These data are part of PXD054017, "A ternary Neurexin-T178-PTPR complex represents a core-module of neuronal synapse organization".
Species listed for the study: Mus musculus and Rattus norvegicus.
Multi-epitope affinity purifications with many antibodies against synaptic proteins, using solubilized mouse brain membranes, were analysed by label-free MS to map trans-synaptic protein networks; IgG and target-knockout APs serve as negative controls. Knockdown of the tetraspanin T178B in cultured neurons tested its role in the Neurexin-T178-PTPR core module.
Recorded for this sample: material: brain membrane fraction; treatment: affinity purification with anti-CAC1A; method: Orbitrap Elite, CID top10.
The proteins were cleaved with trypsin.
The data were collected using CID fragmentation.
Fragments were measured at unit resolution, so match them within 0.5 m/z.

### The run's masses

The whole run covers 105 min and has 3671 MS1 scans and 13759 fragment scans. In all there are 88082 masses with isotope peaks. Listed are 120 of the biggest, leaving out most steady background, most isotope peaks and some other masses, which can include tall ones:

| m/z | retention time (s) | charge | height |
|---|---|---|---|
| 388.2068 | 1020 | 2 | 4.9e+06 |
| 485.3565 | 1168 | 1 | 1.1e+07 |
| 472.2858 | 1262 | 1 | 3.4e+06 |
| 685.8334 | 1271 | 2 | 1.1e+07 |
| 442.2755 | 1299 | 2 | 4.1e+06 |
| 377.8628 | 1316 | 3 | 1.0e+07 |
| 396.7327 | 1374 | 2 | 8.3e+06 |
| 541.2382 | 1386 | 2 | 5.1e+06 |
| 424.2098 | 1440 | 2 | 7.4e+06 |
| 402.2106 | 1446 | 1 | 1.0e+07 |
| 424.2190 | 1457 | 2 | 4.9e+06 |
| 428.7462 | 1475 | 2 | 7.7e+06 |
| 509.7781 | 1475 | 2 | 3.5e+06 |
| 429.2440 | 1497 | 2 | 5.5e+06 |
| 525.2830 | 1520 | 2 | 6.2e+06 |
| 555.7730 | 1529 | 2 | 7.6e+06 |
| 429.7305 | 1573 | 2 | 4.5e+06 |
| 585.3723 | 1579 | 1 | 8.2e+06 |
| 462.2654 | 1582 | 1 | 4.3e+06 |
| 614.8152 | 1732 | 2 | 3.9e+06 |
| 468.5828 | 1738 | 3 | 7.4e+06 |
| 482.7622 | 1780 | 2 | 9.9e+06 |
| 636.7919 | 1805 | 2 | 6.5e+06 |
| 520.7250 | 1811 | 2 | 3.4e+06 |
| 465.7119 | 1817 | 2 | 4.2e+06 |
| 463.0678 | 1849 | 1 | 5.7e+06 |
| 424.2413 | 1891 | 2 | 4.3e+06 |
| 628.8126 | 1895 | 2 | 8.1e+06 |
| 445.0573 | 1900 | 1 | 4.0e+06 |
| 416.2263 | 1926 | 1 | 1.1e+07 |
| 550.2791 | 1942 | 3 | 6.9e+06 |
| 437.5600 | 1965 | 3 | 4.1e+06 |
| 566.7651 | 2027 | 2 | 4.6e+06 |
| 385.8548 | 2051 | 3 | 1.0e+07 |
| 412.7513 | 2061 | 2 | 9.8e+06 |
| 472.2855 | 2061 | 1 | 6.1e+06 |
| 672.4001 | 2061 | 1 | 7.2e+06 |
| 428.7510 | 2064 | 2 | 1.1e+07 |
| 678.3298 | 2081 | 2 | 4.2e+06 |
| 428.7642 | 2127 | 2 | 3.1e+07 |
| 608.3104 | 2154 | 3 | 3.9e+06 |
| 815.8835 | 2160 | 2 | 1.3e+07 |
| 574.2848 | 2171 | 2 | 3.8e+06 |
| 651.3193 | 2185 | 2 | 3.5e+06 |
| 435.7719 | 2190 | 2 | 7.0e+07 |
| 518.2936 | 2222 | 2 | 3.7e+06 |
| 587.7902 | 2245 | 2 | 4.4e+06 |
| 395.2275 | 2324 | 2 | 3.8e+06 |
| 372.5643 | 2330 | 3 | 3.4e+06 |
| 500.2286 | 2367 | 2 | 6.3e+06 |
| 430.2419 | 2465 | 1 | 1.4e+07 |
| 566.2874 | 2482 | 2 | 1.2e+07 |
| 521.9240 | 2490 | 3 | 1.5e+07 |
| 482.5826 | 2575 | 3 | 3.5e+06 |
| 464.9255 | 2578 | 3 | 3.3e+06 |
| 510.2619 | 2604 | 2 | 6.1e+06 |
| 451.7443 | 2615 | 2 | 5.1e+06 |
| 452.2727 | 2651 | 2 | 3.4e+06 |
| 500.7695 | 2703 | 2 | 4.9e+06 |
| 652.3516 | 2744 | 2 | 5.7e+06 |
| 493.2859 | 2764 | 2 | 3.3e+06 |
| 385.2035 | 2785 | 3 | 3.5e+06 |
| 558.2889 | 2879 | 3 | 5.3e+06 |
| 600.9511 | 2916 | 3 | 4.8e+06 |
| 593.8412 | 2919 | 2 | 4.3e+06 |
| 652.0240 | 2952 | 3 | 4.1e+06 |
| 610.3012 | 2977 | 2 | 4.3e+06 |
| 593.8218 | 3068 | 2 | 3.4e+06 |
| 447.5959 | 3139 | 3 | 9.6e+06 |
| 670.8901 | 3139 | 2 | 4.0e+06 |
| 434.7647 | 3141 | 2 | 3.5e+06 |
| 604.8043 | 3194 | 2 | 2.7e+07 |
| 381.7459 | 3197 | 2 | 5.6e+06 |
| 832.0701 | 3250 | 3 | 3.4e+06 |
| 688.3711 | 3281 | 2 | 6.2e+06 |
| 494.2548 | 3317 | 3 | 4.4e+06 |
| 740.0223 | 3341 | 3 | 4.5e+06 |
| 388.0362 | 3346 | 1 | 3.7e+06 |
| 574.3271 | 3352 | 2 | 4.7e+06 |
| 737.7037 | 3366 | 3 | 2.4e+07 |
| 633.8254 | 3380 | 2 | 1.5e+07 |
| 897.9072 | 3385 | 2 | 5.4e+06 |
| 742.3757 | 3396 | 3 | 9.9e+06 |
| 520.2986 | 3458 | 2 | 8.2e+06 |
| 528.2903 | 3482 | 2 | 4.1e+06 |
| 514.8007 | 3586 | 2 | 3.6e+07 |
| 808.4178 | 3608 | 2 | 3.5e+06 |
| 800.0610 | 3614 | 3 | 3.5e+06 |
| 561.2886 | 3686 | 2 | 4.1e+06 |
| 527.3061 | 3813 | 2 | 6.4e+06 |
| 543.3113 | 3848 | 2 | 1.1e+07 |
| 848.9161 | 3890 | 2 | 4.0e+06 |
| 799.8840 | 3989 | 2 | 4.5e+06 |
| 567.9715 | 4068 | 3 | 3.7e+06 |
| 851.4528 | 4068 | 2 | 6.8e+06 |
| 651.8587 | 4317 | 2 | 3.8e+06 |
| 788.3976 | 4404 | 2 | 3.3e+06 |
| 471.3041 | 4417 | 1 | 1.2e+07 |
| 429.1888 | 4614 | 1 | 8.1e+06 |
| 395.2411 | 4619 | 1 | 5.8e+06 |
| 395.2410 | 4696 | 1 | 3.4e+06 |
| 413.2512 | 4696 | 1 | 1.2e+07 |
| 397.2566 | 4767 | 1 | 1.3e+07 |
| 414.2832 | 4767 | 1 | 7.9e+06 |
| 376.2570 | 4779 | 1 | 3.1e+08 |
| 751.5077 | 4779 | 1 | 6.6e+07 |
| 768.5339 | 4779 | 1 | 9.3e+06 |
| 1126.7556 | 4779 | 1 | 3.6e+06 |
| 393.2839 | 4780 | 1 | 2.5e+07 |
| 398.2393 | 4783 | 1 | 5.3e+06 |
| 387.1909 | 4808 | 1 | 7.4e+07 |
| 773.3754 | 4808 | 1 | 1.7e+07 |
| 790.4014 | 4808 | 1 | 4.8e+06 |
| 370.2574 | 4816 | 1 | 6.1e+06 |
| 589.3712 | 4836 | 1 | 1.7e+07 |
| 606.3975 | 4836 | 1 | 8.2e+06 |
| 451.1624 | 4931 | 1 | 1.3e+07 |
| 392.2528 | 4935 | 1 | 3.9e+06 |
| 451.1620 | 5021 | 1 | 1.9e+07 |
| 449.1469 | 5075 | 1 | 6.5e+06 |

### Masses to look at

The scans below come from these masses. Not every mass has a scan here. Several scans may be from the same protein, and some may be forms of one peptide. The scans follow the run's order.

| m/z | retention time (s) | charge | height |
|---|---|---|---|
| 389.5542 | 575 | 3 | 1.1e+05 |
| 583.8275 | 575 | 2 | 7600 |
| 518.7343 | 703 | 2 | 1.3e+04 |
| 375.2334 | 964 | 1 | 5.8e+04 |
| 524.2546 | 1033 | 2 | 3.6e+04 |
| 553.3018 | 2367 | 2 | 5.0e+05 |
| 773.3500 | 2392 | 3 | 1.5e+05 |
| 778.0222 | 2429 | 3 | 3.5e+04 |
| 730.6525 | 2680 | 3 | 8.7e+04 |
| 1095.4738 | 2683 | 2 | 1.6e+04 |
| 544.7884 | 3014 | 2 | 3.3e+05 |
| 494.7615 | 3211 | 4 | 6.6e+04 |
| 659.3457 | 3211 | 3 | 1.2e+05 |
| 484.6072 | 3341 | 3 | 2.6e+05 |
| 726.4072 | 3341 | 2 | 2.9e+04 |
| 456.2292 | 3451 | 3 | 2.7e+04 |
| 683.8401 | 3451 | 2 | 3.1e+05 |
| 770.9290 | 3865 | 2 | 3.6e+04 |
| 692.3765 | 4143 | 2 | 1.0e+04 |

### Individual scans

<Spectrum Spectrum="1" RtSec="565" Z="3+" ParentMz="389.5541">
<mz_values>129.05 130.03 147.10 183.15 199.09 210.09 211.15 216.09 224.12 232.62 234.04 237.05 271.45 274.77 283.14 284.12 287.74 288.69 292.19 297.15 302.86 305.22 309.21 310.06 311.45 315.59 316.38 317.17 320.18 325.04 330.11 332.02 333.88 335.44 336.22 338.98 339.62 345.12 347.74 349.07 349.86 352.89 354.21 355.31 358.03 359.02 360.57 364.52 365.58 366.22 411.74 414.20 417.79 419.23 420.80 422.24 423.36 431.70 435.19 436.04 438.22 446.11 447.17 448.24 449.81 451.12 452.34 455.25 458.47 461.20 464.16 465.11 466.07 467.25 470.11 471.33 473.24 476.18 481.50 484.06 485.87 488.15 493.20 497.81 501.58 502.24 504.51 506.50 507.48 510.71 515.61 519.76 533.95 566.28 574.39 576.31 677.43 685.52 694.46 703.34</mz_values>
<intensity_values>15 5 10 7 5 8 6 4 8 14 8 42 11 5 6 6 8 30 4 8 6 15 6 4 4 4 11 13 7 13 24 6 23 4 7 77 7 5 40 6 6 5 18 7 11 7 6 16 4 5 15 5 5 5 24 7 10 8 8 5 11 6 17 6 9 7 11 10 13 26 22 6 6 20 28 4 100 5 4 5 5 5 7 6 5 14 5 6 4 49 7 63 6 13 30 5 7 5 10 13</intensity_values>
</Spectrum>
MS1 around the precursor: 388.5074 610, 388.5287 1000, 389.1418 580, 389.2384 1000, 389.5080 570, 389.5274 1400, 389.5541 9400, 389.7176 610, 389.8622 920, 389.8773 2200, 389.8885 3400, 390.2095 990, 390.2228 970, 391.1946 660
Peak assignments: y1-H2O at 129.05 | y1 at 147.10 | b2-H2O at 210.09 | y2 at 234.04 | y5++ at 237.05 | b5++ at 297.15 | y3 at 305.22 | b6++ at 347.74 | y8++ at 420.80 | b8++ at 431.70 | b4-NH3 at 447.17 | b4-NH3 13C at 448.24 | b4 at 464.16 | b4 13C at 465.11 | b9++ at 467.25 | y9++ at 470.11 | y5 at 473.24 | b10++ at 510.71 | y10++ at 519.76 | y6 at 574.39 | b6 at 694.46 | y7 at 703.34
Proposed peptides: {"KVVHETPAASK": "99%"}

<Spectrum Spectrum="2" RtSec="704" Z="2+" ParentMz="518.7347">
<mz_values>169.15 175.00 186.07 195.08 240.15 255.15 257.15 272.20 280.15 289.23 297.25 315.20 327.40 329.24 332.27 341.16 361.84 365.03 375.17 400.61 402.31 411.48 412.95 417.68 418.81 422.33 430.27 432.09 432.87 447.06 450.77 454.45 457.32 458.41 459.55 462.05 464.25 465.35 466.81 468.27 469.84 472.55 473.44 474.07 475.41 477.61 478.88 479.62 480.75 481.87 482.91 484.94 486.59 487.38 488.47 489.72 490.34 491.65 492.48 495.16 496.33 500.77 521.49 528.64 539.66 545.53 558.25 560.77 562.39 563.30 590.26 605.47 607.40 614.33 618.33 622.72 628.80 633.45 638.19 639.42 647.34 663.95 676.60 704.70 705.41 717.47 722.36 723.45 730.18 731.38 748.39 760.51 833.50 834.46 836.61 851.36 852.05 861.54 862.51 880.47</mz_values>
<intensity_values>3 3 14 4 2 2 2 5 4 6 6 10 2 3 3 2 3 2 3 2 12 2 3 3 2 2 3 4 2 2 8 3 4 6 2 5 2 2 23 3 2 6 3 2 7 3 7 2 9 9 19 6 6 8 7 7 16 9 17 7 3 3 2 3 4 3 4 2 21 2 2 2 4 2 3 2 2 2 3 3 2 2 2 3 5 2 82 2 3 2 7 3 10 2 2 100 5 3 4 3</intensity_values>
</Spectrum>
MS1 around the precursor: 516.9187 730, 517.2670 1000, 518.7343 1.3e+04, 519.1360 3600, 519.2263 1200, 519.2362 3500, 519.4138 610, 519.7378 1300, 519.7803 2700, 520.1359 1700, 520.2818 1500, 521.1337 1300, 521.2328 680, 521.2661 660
Peak assignments: b2-NH3 at 169.15 | b2 at 186.07 | y2-NH3 at 272.20 | y2 at 289.23 | b3-H2O at 297.25 | b3 at 315.20 | y3 at 402.31 | b4-H2O at 457.32 | y7++ at 490.34 | y4 at 562.39 | y4 13C at 563.30 | y5 at 722.36 | y5 13C at 723.45 | b6 at 748.39 | y6 at 851.36 | b7 at 862.51
Proposed peptides: {"GKEC(+57.02)C(+57.02)INR": "99%"}

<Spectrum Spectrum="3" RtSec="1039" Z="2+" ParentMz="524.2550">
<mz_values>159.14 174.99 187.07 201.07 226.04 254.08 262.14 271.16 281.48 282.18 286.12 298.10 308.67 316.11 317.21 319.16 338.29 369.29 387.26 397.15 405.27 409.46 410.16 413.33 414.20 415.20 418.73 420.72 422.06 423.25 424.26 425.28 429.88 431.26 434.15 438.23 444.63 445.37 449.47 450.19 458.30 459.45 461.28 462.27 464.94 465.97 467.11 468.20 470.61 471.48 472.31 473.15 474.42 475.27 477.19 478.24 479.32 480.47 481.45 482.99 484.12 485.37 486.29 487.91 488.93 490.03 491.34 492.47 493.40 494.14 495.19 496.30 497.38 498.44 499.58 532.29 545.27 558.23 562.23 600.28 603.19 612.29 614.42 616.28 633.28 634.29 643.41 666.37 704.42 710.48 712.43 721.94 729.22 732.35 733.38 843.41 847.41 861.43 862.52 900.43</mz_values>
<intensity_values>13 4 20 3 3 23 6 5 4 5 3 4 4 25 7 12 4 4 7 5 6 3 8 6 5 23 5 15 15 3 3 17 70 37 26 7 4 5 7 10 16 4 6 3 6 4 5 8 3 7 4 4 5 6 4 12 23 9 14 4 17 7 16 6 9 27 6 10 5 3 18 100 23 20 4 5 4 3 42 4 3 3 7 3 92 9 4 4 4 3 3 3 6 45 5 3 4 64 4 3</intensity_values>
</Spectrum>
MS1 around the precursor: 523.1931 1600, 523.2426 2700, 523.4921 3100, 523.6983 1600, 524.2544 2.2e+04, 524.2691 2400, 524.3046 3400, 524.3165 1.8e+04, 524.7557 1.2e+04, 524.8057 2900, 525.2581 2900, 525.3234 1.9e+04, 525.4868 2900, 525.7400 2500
Peak assignments: a2 at 159.14 | b2 at 187.07 | y2 at 262.14 | b3-H2O at 298.10 | b3 at 316.11 | y3 at 319.16 | a4 at 387.26 | b4-H2O at 397.15 | b4 at 415.20 | y8++ at 431.26 | y4 at 434.15 | a5 at 458.30 | b5-H2O at 468.20 | b5 at 486.29 | y5-NH3 at 545.27 | y5 at 562.23 | y6-NH3 at 616.28 | y6 at 633.28 | y6 13C at 634.29 | y7 at 732.35 | y7 13C at 733.38 | y8-H2O at 843.41 | y8 at 861.43 | y8 13C at 862.52
Proposed peptides: {"SVEVAQDGSR": "99%"}

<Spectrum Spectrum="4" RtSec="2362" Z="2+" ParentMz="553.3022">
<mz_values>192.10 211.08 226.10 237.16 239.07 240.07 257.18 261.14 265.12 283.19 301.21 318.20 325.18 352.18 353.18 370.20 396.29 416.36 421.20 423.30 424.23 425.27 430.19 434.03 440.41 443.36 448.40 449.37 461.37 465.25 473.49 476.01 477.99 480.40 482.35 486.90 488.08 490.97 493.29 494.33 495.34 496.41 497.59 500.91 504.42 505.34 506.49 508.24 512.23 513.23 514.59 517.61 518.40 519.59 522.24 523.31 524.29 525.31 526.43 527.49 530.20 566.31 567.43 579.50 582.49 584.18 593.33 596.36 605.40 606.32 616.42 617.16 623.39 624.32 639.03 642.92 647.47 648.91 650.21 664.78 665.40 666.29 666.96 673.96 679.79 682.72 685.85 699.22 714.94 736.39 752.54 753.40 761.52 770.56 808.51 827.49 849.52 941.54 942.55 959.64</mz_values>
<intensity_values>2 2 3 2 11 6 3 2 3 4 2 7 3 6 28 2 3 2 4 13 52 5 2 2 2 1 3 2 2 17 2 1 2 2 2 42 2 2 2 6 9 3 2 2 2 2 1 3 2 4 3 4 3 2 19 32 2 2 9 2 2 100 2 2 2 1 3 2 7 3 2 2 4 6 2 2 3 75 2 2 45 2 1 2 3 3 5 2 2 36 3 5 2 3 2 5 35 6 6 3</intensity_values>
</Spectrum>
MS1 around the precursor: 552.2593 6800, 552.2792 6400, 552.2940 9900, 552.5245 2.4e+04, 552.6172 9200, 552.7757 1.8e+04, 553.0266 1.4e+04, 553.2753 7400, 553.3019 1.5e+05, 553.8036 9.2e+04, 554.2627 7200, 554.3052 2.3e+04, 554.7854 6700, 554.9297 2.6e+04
Peak assignments: b2-H2O at 239.07 | b2 at 257.18 | y3 at 318.20 | b3-H2O at 352.18 | b3-NH3 at 353.18 | b3 at 370.20 | b4-H2O at 423.30 | b4-NH3 at 424.23 | y4 at 465.25 | b5-H2O at 522.24 | b5-NH3 at 523.31 | b5-NH3 13C at 524.29 | y5 at 566.31 | y5 13C at 567.43 | b6-H2O at 623.39 | b6-NH3 at 624.32 | y6-H2O at 647.47 | y6 at 665.40 | y6 13C at 666.29 | y7 at 736.39 | b8-H2O at 827.49 | y8 at 849.52 | b9-H2O at 941.54 | b9-NH3 at 942.55
Proposed peptides: {"QQLAVTFGNK": "99%"}

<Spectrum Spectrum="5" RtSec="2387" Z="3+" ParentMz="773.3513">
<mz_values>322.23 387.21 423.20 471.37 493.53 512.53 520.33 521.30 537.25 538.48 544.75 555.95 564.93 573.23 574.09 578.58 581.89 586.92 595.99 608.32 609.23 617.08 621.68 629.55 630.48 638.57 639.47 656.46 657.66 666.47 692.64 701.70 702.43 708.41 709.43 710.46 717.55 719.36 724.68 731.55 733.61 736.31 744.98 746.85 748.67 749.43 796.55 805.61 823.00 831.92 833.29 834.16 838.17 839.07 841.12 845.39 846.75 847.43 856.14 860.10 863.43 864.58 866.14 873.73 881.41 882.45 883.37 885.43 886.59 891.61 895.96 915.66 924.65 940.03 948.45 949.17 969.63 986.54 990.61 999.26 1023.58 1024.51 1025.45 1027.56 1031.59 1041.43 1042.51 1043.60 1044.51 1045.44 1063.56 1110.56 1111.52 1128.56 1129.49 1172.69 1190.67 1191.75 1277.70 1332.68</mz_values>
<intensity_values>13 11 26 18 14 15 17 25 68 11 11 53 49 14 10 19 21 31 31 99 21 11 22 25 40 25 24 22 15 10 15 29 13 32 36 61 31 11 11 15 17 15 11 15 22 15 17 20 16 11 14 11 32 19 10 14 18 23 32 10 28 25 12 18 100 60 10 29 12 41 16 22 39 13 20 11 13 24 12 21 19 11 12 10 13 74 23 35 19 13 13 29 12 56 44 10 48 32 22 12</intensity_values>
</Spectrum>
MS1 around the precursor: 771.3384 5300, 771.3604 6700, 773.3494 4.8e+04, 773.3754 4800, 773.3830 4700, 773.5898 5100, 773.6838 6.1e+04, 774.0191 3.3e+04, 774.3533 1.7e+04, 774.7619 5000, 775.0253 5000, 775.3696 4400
Peak assignments: y2 at 322.23 | y3 at 423.20 | b4 at 471.37 | y4 at 537.25 | y10++ at 564.93 | b11-H2O++ at 586.92 | b11++ at 595.99 | y5 at 608.32 | y5 13C at 609.23 | b12-H2O++ at 630.48 | y11++ at 638.57 | b6 at 656.46 | y6 at 709.43 | b13-H2O++ at 710.46 | y13++ at 717.55 | b13++ at 719.36 | b15++ at 805.61 | y15++ at 831.92 | b16++ at 856.14 | y8-H2O at 863.43 | y8 at 881.41 | y8 13C at 882.45 | b8 at 885.43 | b8 13C at 886.59 | b17++ at 891.61 | y16++ at 895.96 | y17++ at 924.65 | b18++ at 948.45 | b9 at 986.54 | b10-H2O at 1025.45 | y19++ at 1031.59 | y9 at 1041.43 | y9 13C at 1042.51 | b10 at 1043.60 | b10 13C at 1044.51 | y10 at 1128.56 | y10 13C at 1129.49 | b11 at 1190.67 | b11 13C at 1191.75 | b12 at 1277.70
Proposed peptides: {"KQTLGQNDTGFSC(+57.02)DGTANTFR": "99%"}

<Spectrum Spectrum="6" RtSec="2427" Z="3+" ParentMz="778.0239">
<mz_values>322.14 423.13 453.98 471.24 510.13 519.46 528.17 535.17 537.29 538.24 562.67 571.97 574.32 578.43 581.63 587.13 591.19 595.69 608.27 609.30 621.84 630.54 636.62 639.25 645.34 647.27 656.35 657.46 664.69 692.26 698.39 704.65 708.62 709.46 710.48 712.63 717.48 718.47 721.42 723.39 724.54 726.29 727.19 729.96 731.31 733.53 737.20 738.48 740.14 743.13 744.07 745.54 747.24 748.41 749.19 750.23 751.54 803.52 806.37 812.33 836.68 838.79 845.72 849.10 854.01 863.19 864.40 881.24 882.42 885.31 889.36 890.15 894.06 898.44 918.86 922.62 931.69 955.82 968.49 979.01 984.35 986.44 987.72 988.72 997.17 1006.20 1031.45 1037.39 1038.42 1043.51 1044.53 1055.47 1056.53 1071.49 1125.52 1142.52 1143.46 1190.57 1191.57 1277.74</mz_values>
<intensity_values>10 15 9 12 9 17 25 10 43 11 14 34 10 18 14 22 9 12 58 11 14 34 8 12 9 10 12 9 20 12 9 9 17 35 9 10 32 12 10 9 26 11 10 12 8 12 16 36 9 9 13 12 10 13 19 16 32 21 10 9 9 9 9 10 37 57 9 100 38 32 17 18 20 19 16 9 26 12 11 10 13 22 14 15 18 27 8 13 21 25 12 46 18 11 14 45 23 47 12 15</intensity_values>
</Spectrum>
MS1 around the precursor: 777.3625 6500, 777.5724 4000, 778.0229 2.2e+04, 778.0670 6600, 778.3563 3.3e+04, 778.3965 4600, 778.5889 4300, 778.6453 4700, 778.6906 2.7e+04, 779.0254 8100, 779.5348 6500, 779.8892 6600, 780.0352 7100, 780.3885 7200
Relative to scan 5, the neutral mass is about 14.02 Da heavier. The peaks in common include that scan's b10, b11, b11++, y2, y4, y5, y6 and y8. Shifted by that mass, divided by the ion's charge: scan 5's b13++ to 726.29, b15++ to 812.33, b16++ to 863.19, b17++ to 898.44, y9 to 1055.47.
Peak assignments: y2 at 322.14 | b4 at 471.24 | y4 at 537.29 | y4 13C at 538.24 | y10++ at 571.97 | b11++ at 595.69 | y5 at 608.27 | y5 13C at 609.30 | b12-H2O++ at 630.54 | b12++ or b6-NH3 at 639.25 | y11++ at 645.34 | b6 at 656.35 | y6 at 709.46 | y6 13C at 710.48 | b13-H2O++ at 717.48 | y13++ at 724.54 | b13++ at 726.29 | y7-H2O at 748.41 | b15++ at 812.33 | y15++ at 838.79 | b16-H2O++ at 854.01 | b16++ at 863.19 | y8 at 881.24 | y8 13C at 882.42 | b8 at 885.31 | b17++ at 898.44 | b9-H2O at 968.49 | b9 at 986.44 | b19++ at 1006.20 | y9-H2O at 1037.39 | y19++ or y9-NH3 at 1038.42 | b10 at 1043.51 | b10 13C at 1044.53 | y9 at 1055.47 | y9 13C at 1056.53 | y10 at 1142.52 | y10 13C at 1143.46 | b11 at 1190.57 | b11 13C at 1191.57
Proposed peptides: {"KQTLGQNDTGFSC(+71.04)DGTANTFR": "90%"}

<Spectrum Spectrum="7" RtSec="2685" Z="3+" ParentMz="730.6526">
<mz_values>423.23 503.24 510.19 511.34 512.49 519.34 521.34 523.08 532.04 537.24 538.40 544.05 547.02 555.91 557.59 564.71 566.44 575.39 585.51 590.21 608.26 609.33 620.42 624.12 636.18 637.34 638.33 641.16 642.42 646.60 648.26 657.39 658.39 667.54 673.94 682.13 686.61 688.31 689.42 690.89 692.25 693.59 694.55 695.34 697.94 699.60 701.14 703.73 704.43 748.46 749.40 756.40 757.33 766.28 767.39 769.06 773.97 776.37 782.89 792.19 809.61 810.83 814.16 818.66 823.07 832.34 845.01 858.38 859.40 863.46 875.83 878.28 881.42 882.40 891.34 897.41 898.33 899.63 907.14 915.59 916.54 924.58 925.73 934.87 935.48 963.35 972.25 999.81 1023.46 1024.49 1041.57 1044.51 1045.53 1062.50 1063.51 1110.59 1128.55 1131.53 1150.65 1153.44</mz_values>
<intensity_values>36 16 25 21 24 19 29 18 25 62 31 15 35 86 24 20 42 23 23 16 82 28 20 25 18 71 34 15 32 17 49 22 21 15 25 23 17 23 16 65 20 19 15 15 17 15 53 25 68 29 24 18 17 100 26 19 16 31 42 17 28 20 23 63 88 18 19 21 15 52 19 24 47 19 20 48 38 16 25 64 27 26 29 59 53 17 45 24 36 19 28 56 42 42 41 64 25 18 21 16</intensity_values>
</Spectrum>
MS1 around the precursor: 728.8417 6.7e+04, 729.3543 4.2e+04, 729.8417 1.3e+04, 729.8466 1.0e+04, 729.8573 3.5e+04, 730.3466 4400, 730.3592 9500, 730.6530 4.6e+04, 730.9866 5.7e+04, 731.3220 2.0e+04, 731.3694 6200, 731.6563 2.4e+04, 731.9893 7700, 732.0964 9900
Against scan 5, this peptide measures about 128.10 Da lighter. The peaks in common include that scan's y3, y4, y5, y8, y9, y10, y10++ and y17++. Shifted by that mass: scan 5's b9 to 858.38 (b8 here), b11 to 1062.50 (b10 here).
Peak assignments: y3 at 423.23 | y4 at 537.24 | y10++ at 564.71 | b11-H2O++ at 566.44 | b11++ at 575.39 | y5 at 608.26 | y5 13C at 609.33 | b6 at 642.42 | y7 at 766.28 | y7 13C at 767.39 | b8 at 858.38 | b8 13C at 859.40 | y8 at 881.42 | y8 13C at 882.40 | b9-H2O at 897.41 | y17++ at 924.58 | b18++ at 934.87 | y9 at 1041.57 | b10 at 1062.50 | y10 at 1128.55 | b11-H2O at 1131.53
Proposed peptides: {"QTLGQNDTGFSC(+57.02)DGTANTFR": "99%"}

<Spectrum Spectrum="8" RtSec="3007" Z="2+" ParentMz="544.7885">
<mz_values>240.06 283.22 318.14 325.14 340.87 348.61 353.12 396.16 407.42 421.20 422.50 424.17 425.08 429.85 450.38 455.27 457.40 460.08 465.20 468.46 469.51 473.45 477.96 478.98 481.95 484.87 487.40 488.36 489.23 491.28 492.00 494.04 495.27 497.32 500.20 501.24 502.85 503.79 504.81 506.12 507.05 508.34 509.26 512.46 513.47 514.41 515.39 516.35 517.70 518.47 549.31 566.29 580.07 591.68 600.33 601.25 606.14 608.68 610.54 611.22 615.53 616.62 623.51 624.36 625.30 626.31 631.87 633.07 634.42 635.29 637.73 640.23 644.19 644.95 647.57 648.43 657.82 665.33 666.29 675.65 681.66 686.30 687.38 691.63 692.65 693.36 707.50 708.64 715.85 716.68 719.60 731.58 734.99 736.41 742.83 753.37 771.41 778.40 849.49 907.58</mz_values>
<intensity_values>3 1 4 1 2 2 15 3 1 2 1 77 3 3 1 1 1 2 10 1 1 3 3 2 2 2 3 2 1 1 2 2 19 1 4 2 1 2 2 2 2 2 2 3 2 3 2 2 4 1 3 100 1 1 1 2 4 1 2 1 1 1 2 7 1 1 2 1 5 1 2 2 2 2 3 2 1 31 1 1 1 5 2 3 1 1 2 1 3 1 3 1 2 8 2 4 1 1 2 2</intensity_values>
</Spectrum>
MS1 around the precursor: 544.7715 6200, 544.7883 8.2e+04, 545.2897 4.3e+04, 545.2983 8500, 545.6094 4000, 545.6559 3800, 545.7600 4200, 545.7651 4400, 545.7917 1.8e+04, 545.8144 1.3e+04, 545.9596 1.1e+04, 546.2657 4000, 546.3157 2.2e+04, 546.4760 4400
Relative to scan 4, this peptide measures about 17.03 Da lighter. Recurring here: scan 4's y3, y4, y5, y6 and y7. Moved by the same mass: that scan's b2 to 240.06, b3 to 353.12.
Peak assignments: b2 at 240.06 | y3 at 318.14 | b3 at 353.12 | a4 at 396.16 | b4 at 424.17 | b4 13C at 425.08 | y4 at 465.20 | a5 at 495.27 | y5-NH3 at 549.31 | y5 at 566.29 | b6 at 624.36 | b6 13C at 625.30 | y6 at 665.33 | y6 13C at 666.29 | y7 at 736.41 | b7-H2O at 753.37
Proposed peptides: {"(-17.03)-QQLAVTFGNK": "99%"}

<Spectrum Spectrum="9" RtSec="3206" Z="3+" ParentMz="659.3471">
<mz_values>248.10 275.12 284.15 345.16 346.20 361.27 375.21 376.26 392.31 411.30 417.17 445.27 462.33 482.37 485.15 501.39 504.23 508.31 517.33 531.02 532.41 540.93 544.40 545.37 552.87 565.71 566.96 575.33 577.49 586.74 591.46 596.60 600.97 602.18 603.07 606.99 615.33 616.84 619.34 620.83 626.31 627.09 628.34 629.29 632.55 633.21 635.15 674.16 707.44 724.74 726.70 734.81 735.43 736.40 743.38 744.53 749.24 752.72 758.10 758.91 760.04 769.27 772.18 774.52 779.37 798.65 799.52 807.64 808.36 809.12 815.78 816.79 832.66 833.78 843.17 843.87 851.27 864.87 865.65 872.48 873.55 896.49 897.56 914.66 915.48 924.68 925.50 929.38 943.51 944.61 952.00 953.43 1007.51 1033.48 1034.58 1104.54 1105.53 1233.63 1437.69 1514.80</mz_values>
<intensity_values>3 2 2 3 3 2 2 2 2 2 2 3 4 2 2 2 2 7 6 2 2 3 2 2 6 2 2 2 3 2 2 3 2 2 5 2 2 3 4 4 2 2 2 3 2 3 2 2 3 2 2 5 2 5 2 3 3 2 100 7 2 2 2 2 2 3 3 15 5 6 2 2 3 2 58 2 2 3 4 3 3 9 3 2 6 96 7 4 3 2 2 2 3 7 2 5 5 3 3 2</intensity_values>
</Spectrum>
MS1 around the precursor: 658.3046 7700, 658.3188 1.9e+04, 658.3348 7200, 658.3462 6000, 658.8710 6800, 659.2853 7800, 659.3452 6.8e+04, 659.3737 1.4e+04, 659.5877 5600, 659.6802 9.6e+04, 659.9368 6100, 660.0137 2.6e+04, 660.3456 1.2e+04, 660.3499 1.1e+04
Peak assignments: y2 at 248.10 | b2-NH3 at 275.12 | b4-NH3 at 445.27 | b4 at 462.33 | y4 at 508.31 | y8++ at 517.33 | b10++ at 540.93 | y9++ at 552.87 | y5-H2O at 619.34 | b11++ at 620.83 | b13++ at 734.81 | y6 at 736.40 | y13++ at 758.10 | y14++ at 807.64 | b14++ at 808.36 | y15++ at 843.17 | b15++ at 864.87 | b8 at 872.48 | y7 at 896.49 | y7 13C at 897.56 | y16++ at 924.68 | b9 at 943.51 | y8 at 1033.48 | y8 13C at 1034.58 | y9 at 1104.54 | y10 at 1233.63 | y13 at 1514.80
Proposed peptides: {"KYAVPALEAHC(+57.02)VEFLTK": "99%"}

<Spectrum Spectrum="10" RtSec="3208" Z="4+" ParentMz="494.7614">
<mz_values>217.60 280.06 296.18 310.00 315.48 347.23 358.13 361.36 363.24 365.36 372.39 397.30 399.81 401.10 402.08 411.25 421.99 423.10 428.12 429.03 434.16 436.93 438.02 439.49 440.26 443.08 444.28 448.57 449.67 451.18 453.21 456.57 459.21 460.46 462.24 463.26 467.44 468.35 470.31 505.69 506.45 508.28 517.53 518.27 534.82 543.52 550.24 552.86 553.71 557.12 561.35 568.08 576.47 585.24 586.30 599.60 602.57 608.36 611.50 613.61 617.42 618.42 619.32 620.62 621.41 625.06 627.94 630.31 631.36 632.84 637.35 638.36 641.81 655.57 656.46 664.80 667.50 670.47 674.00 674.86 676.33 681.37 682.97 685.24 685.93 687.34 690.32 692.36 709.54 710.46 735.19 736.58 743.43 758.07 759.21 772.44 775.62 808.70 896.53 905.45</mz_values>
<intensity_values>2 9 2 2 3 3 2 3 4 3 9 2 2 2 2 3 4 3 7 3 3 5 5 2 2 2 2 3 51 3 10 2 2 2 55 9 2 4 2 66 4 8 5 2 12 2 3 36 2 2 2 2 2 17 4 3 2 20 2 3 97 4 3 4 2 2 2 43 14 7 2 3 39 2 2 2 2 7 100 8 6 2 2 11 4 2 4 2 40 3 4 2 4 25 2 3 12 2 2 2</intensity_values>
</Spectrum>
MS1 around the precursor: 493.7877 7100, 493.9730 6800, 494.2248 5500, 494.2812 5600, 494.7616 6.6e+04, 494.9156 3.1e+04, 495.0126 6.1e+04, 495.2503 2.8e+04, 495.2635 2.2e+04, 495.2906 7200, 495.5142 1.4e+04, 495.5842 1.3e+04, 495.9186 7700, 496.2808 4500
Same neutral mass as scan 9, in a different charge state and at about the same time. Shared peaks include that scan's b4, y4, y9++ and y13++.
Peak assignments: b5++ at 280.06 | y3 at 361.36 | b3 at 363.24 | b7++ at 372.39 | y11+++ at 449.67 | b4 at 462.24 | b4 13C at 463.26 | y13+++ at 505.69 | y4 at 508.28 | y9++ at 552.86 | y10-H2O++ at 608.36 | y10++ at 617.42 | b6 at 630.31 | b6 13C at 631.36 | y5 at 637.35 | y11++ at 674.00 | y12++ at 709.54 | b7 at 743.43 | y13++ at 758.07
Proposed peptides: {"KYAVPALEAHC(+57.02)VEFLTK": "99%"}

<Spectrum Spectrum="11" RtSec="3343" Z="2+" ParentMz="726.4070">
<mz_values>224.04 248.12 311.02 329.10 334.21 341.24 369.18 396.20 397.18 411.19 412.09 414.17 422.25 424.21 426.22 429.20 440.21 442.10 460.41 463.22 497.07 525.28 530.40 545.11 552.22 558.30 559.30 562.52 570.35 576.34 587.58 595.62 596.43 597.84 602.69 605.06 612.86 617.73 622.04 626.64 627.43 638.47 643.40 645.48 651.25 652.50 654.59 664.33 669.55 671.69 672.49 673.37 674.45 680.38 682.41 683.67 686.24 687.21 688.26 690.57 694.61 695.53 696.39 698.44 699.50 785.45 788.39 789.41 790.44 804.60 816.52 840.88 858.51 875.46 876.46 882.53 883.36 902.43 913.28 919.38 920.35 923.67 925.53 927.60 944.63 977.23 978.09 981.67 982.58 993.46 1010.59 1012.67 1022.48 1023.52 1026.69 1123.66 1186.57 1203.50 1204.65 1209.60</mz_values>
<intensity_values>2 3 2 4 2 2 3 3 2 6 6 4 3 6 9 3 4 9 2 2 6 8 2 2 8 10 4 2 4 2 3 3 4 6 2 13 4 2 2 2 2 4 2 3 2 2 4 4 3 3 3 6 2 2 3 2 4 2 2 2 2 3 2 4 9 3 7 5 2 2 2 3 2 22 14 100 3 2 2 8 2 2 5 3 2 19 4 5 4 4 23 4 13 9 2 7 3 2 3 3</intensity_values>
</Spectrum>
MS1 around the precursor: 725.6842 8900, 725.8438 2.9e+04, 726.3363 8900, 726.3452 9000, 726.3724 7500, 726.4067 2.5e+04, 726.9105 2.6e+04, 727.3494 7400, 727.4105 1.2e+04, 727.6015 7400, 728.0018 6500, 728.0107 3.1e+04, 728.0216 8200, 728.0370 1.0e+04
Peak assignments: b4 at 329.10 | y3 at 369.18 | b5-H2O at 424.21 | y4 at 426.22 | y8++ or b5 at 442.10 | y5 at 525.28 | b6-H2O at 552.22 | b6 at 570.35 | y11++ at 597.84 | y6 at 638.47 | y7 at 785.45 | y8 at 882.53 | y8 13C at 883.36 | b9 at 927.60 | y9 at 1010.59 | b10 at 1026.69
Proposed peptides: {"GSLALQPFLVGGHR": "99%"}

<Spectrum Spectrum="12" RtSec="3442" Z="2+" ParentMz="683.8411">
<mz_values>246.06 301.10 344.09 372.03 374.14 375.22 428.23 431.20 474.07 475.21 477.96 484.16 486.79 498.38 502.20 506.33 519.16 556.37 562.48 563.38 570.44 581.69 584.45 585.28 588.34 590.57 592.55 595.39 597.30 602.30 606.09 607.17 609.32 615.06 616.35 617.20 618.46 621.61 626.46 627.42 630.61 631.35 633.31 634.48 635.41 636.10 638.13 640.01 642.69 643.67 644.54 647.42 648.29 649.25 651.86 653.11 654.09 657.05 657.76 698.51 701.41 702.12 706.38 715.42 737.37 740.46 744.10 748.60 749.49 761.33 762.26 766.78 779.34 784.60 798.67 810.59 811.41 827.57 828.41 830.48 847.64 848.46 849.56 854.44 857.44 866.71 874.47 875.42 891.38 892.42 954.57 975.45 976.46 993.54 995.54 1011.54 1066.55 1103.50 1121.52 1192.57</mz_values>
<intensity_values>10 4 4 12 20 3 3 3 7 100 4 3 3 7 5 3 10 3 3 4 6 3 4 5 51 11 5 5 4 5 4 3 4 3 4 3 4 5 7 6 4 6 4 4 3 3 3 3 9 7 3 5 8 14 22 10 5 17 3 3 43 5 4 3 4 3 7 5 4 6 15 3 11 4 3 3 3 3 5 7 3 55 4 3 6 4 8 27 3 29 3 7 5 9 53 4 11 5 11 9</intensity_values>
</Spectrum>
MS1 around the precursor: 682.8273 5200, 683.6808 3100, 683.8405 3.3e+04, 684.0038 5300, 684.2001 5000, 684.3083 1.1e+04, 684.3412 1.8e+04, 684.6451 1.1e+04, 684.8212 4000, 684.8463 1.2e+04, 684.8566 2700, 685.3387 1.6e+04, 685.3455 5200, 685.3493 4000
Peak assignments: y2 at 246.06 | b3 at 301.10 | b4 at 372.03 | y3 at 374.14 | y3 13C at 375.22 | y4 at 475.21 | b5-NH3 at 502.20 | b5 at 519.16 | y5 at 588.34 | b6-NH3 at 649.25 | y6 at 701.41 | b7-H2O at 761.33 | b7-NH3 at 762.26 | b7 at 779.34 | y7-H2O at 830.48 | y7 at 848.46 | y7 13C at 849.56 | b8-H2O at 874.47 | b8-NH3 at 875.42 | b8 at 892.42 | b9-H2O at 975.45 | b9 at 993.54 | y8 at 995.54 | y9 at 1066.55 | b10-H2O at 1103.50 | b10 at 1121.52 | b11 at 1192.57
Proposed peptides: {"ADNAFM(+15.99)LLTQAR": "99%"}

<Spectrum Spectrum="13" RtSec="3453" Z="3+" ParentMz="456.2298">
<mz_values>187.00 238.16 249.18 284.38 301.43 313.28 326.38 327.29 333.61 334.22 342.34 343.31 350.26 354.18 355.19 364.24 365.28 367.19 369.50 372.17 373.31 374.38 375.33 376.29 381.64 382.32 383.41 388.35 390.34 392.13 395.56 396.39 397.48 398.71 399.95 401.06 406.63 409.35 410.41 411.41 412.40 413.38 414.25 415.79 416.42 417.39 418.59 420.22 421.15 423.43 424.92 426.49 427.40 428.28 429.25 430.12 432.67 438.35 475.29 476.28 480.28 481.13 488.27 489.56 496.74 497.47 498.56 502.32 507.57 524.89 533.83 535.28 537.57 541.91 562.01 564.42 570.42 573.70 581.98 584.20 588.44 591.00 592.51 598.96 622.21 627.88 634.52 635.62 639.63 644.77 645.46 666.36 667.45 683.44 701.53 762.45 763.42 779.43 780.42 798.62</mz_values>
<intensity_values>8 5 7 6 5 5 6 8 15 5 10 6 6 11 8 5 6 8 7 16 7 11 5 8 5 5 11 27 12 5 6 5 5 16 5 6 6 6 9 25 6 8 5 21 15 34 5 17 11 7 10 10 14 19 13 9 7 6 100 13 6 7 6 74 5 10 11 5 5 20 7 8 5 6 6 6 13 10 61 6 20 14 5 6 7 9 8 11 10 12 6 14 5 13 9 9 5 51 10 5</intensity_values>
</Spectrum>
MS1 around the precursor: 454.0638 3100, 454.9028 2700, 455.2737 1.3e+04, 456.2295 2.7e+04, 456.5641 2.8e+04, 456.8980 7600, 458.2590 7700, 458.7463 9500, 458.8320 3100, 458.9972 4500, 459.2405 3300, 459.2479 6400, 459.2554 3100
Same neutral mass as scan 12, at another charge and at about the same time. The peaks in common include scan 12's b4, b7, y3, y4, y5 and y6.
Peak assignments: b6++ at 333.61 | b4-H2O at 354.18 | b4 at 372.17 | y3 at 374.38 | b7++ at 390.34 | y7++ at 424.92 | y4 at 475.29 | y4 13C at 476.28 | y8-H2O++ at 489.56 | b9++ at 497.47 | y8++ at 498.56 | y9++ at 533.83 | y5-H2O at 570.42 | y10-H2O++ at 581.98 | y5 at 588.44 | y10++ at 591.00 | b6 at 666.36 | b6 13C at 667.45 | y6 at 701.53 | b7 at 779.43 | b7 13C at 780.42
Proposed peptides: {"ADNAFM(+15.99)LLTQAR": "99%"}

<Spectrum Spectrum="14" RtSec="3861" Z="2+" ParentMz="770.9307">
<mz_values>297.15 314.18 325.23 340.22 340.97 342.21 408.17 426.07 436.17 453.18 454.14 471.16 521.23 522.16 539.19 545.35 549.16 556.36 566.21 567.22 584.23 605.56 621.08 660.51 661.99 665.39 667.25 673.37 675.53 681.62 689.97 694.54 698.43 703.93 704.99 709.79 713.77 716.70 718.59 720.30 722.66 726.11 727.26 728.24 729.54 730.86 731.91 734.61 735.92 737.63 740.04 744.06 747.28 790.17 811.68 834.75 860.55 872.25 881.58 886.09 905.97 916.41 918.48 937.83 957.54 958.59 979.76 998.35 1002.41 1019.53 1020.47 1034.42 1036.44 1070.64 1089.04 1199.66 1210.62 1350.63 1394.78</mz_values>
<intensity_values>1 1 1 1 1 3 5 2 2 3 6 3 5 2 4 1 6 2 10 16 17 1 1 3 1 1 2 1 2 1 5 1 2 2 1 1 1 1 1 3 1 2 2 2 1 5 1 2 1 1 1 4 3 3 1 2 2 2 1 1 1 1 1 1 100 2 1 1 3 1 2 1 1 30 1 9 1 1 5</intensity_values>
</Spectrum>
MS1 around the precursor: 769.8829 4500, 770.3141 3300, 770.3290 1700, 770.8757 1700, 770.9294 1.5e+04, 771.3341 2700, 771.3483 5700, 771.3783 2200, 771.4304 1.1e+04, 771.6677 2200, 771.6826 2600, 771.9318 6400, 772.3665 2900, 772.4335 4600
Peak assignments: b4 at 342.21 | b5-H2O at 453.18 | b5-NH3 at 454.14 | b5 at 471.16 | a6 at 556.36 | b6-H2O at 566.21 | b6-NH3 at 567.22 | b6 at 584.23 | y6 at 660.51 | y7 at 747.28 | y9 at 957.54 | y9 13C at 958.59 | y10 at 1070.64 | y11 at 1199.66 | b14 at 1394.78
Proposed peptides: {"GGNLELPLSDTLAIK": "99%"}

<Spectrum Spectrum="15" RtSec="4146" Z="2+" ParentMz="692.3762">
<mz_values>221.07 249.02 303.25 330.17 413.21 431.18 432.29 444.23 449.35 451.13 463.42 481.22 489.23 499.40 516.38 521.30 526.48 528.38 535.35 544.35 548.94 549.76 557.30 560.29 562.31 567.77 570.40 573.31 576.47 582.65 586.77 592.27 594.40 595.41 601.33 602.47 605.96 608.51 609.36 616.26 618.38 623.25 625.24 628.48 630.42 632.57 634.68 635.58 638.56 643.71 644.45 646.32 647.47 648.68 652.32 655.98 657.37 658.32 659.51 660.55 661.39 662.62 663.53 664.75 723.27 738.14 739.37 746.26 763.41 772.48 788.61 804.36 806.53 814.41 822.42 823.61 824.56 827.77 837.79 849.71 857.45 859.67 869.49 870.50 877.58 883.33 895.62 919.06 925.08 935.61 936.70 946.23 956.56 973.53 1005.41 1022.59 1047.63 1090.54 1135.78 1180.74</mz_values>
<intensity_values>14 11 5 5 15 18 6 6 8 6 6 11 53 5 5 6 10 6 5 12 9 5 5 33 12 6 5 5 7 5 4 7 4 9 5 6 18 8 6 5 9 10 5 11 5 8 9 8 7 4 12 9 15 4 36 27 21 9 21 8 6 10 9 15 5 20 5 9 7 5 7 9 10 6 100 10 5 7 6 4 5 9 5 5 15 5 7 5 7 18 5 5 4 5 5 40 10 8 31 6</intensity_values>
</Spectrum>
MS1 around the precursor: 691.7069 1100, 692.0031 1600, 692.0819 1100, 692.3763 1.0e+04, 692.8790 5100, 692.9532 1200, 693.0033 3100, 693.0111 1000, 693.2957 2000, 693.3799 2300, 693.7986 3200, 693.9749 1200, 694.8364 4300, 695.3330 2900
Peak assignments: a2 at 221.07 | b2 at 249.02 | y7++ at 330.17 | b4-H2O at 431.18 | b4 at 449.35 | y5 at 489.23 | b5-H2O at 544.35 | y6 at 560.29 | b5 at 562.31 | y7 at 659.51 | y7 13C at 660.55 | b7-H2O at 806.53 | y8 at 822.42 | y8 13C at 823.61 | b8 at 895.62 | y9 at 935.61 | y9 13C at 936.70 | y10 at 1022.59 | b10-H2O at 1047.63 | y11 at 1135.78 | b11 at 1180.74
Proposed peptides: {"TFLSIYVAGLDGK": "99%"}

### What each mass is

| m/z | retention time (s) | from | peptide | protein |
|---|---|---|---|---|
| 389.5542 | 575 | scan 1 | KVVHETPAASK | Btbd1 |
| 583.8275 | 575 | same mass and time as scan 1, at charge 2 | KVVHETPAASK | Btbd1 |
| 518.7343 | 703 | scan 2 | GKEC(+57.02)C(+57.02)INR | Btbd1 |
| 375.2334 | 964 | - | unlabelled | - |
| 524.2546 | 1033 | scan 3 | SVEVAQDGSR | Gabra3 |
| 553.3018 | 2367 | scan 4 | QQLAVTFGNK | Btbd1 |
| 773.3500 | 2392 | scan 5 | KQTLGQNDTGFSC(+57.02)DGTANTFR | Btbd1 |
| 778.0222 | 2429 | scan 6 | KQTLGQNDTGFSC(+71.04)DGTANTFR | Btbd1 |
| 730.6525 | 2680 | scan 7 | QTLGQNDTGFSC(+57.02)DGTANTFR | Btbd1 |
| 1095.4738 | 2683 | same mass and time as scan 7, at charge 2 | QTLGQNDTGFSC(+57.02)DGTANTFR | Btbd1 |
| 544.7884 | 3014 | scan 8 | (-17.03)-QQLAVTFGNK | Btbd1 |
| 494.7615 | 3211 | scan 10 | KYAVPALEAHC(+57.02)VEFLTK | Btbd1 |
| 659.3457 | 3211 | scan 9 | KYAVPALEAHC(+57.02)VEFLTK | Btbd1 |
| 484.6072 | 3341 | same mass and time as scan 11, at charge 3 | GSLALQPFLVGGHR | Lgi3 |
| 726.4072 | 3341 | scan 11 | GSLALQPFLVGGHR | Lgi3 |
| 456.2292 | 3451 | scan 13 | ADNAFM(+15.99)LLTQAR | Btbd1 |
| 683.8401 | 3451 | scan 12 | ADNAFM(+15.99)LLTQAR | Btbd1 |
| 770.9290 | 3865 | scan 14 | GGNLELPLSDTLAIK | Abcd2 |
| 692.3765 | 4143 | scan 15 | TFLSIYVAGLDGK | Abcd2 |

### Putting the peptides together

- Scans 1, 2, 4, 5, 6, 7, 8, 9, 10, 12 and 13: 7 peptides of BTB/POZ domain-containing protein 1 (Btbd1, P58544, Mus musculus). These scans cover residues 163-179, 183-194, 261-270, 333-340, 394-414 and 449-459 of its 488 residues.
- Scans 14 and 15: 2 peptides of ATP-binding cassette sub-family D member 2 (Abcd2, Q61285, Mus musculus). These scans cover residues 118-130 and 455-469 of its 741 residues.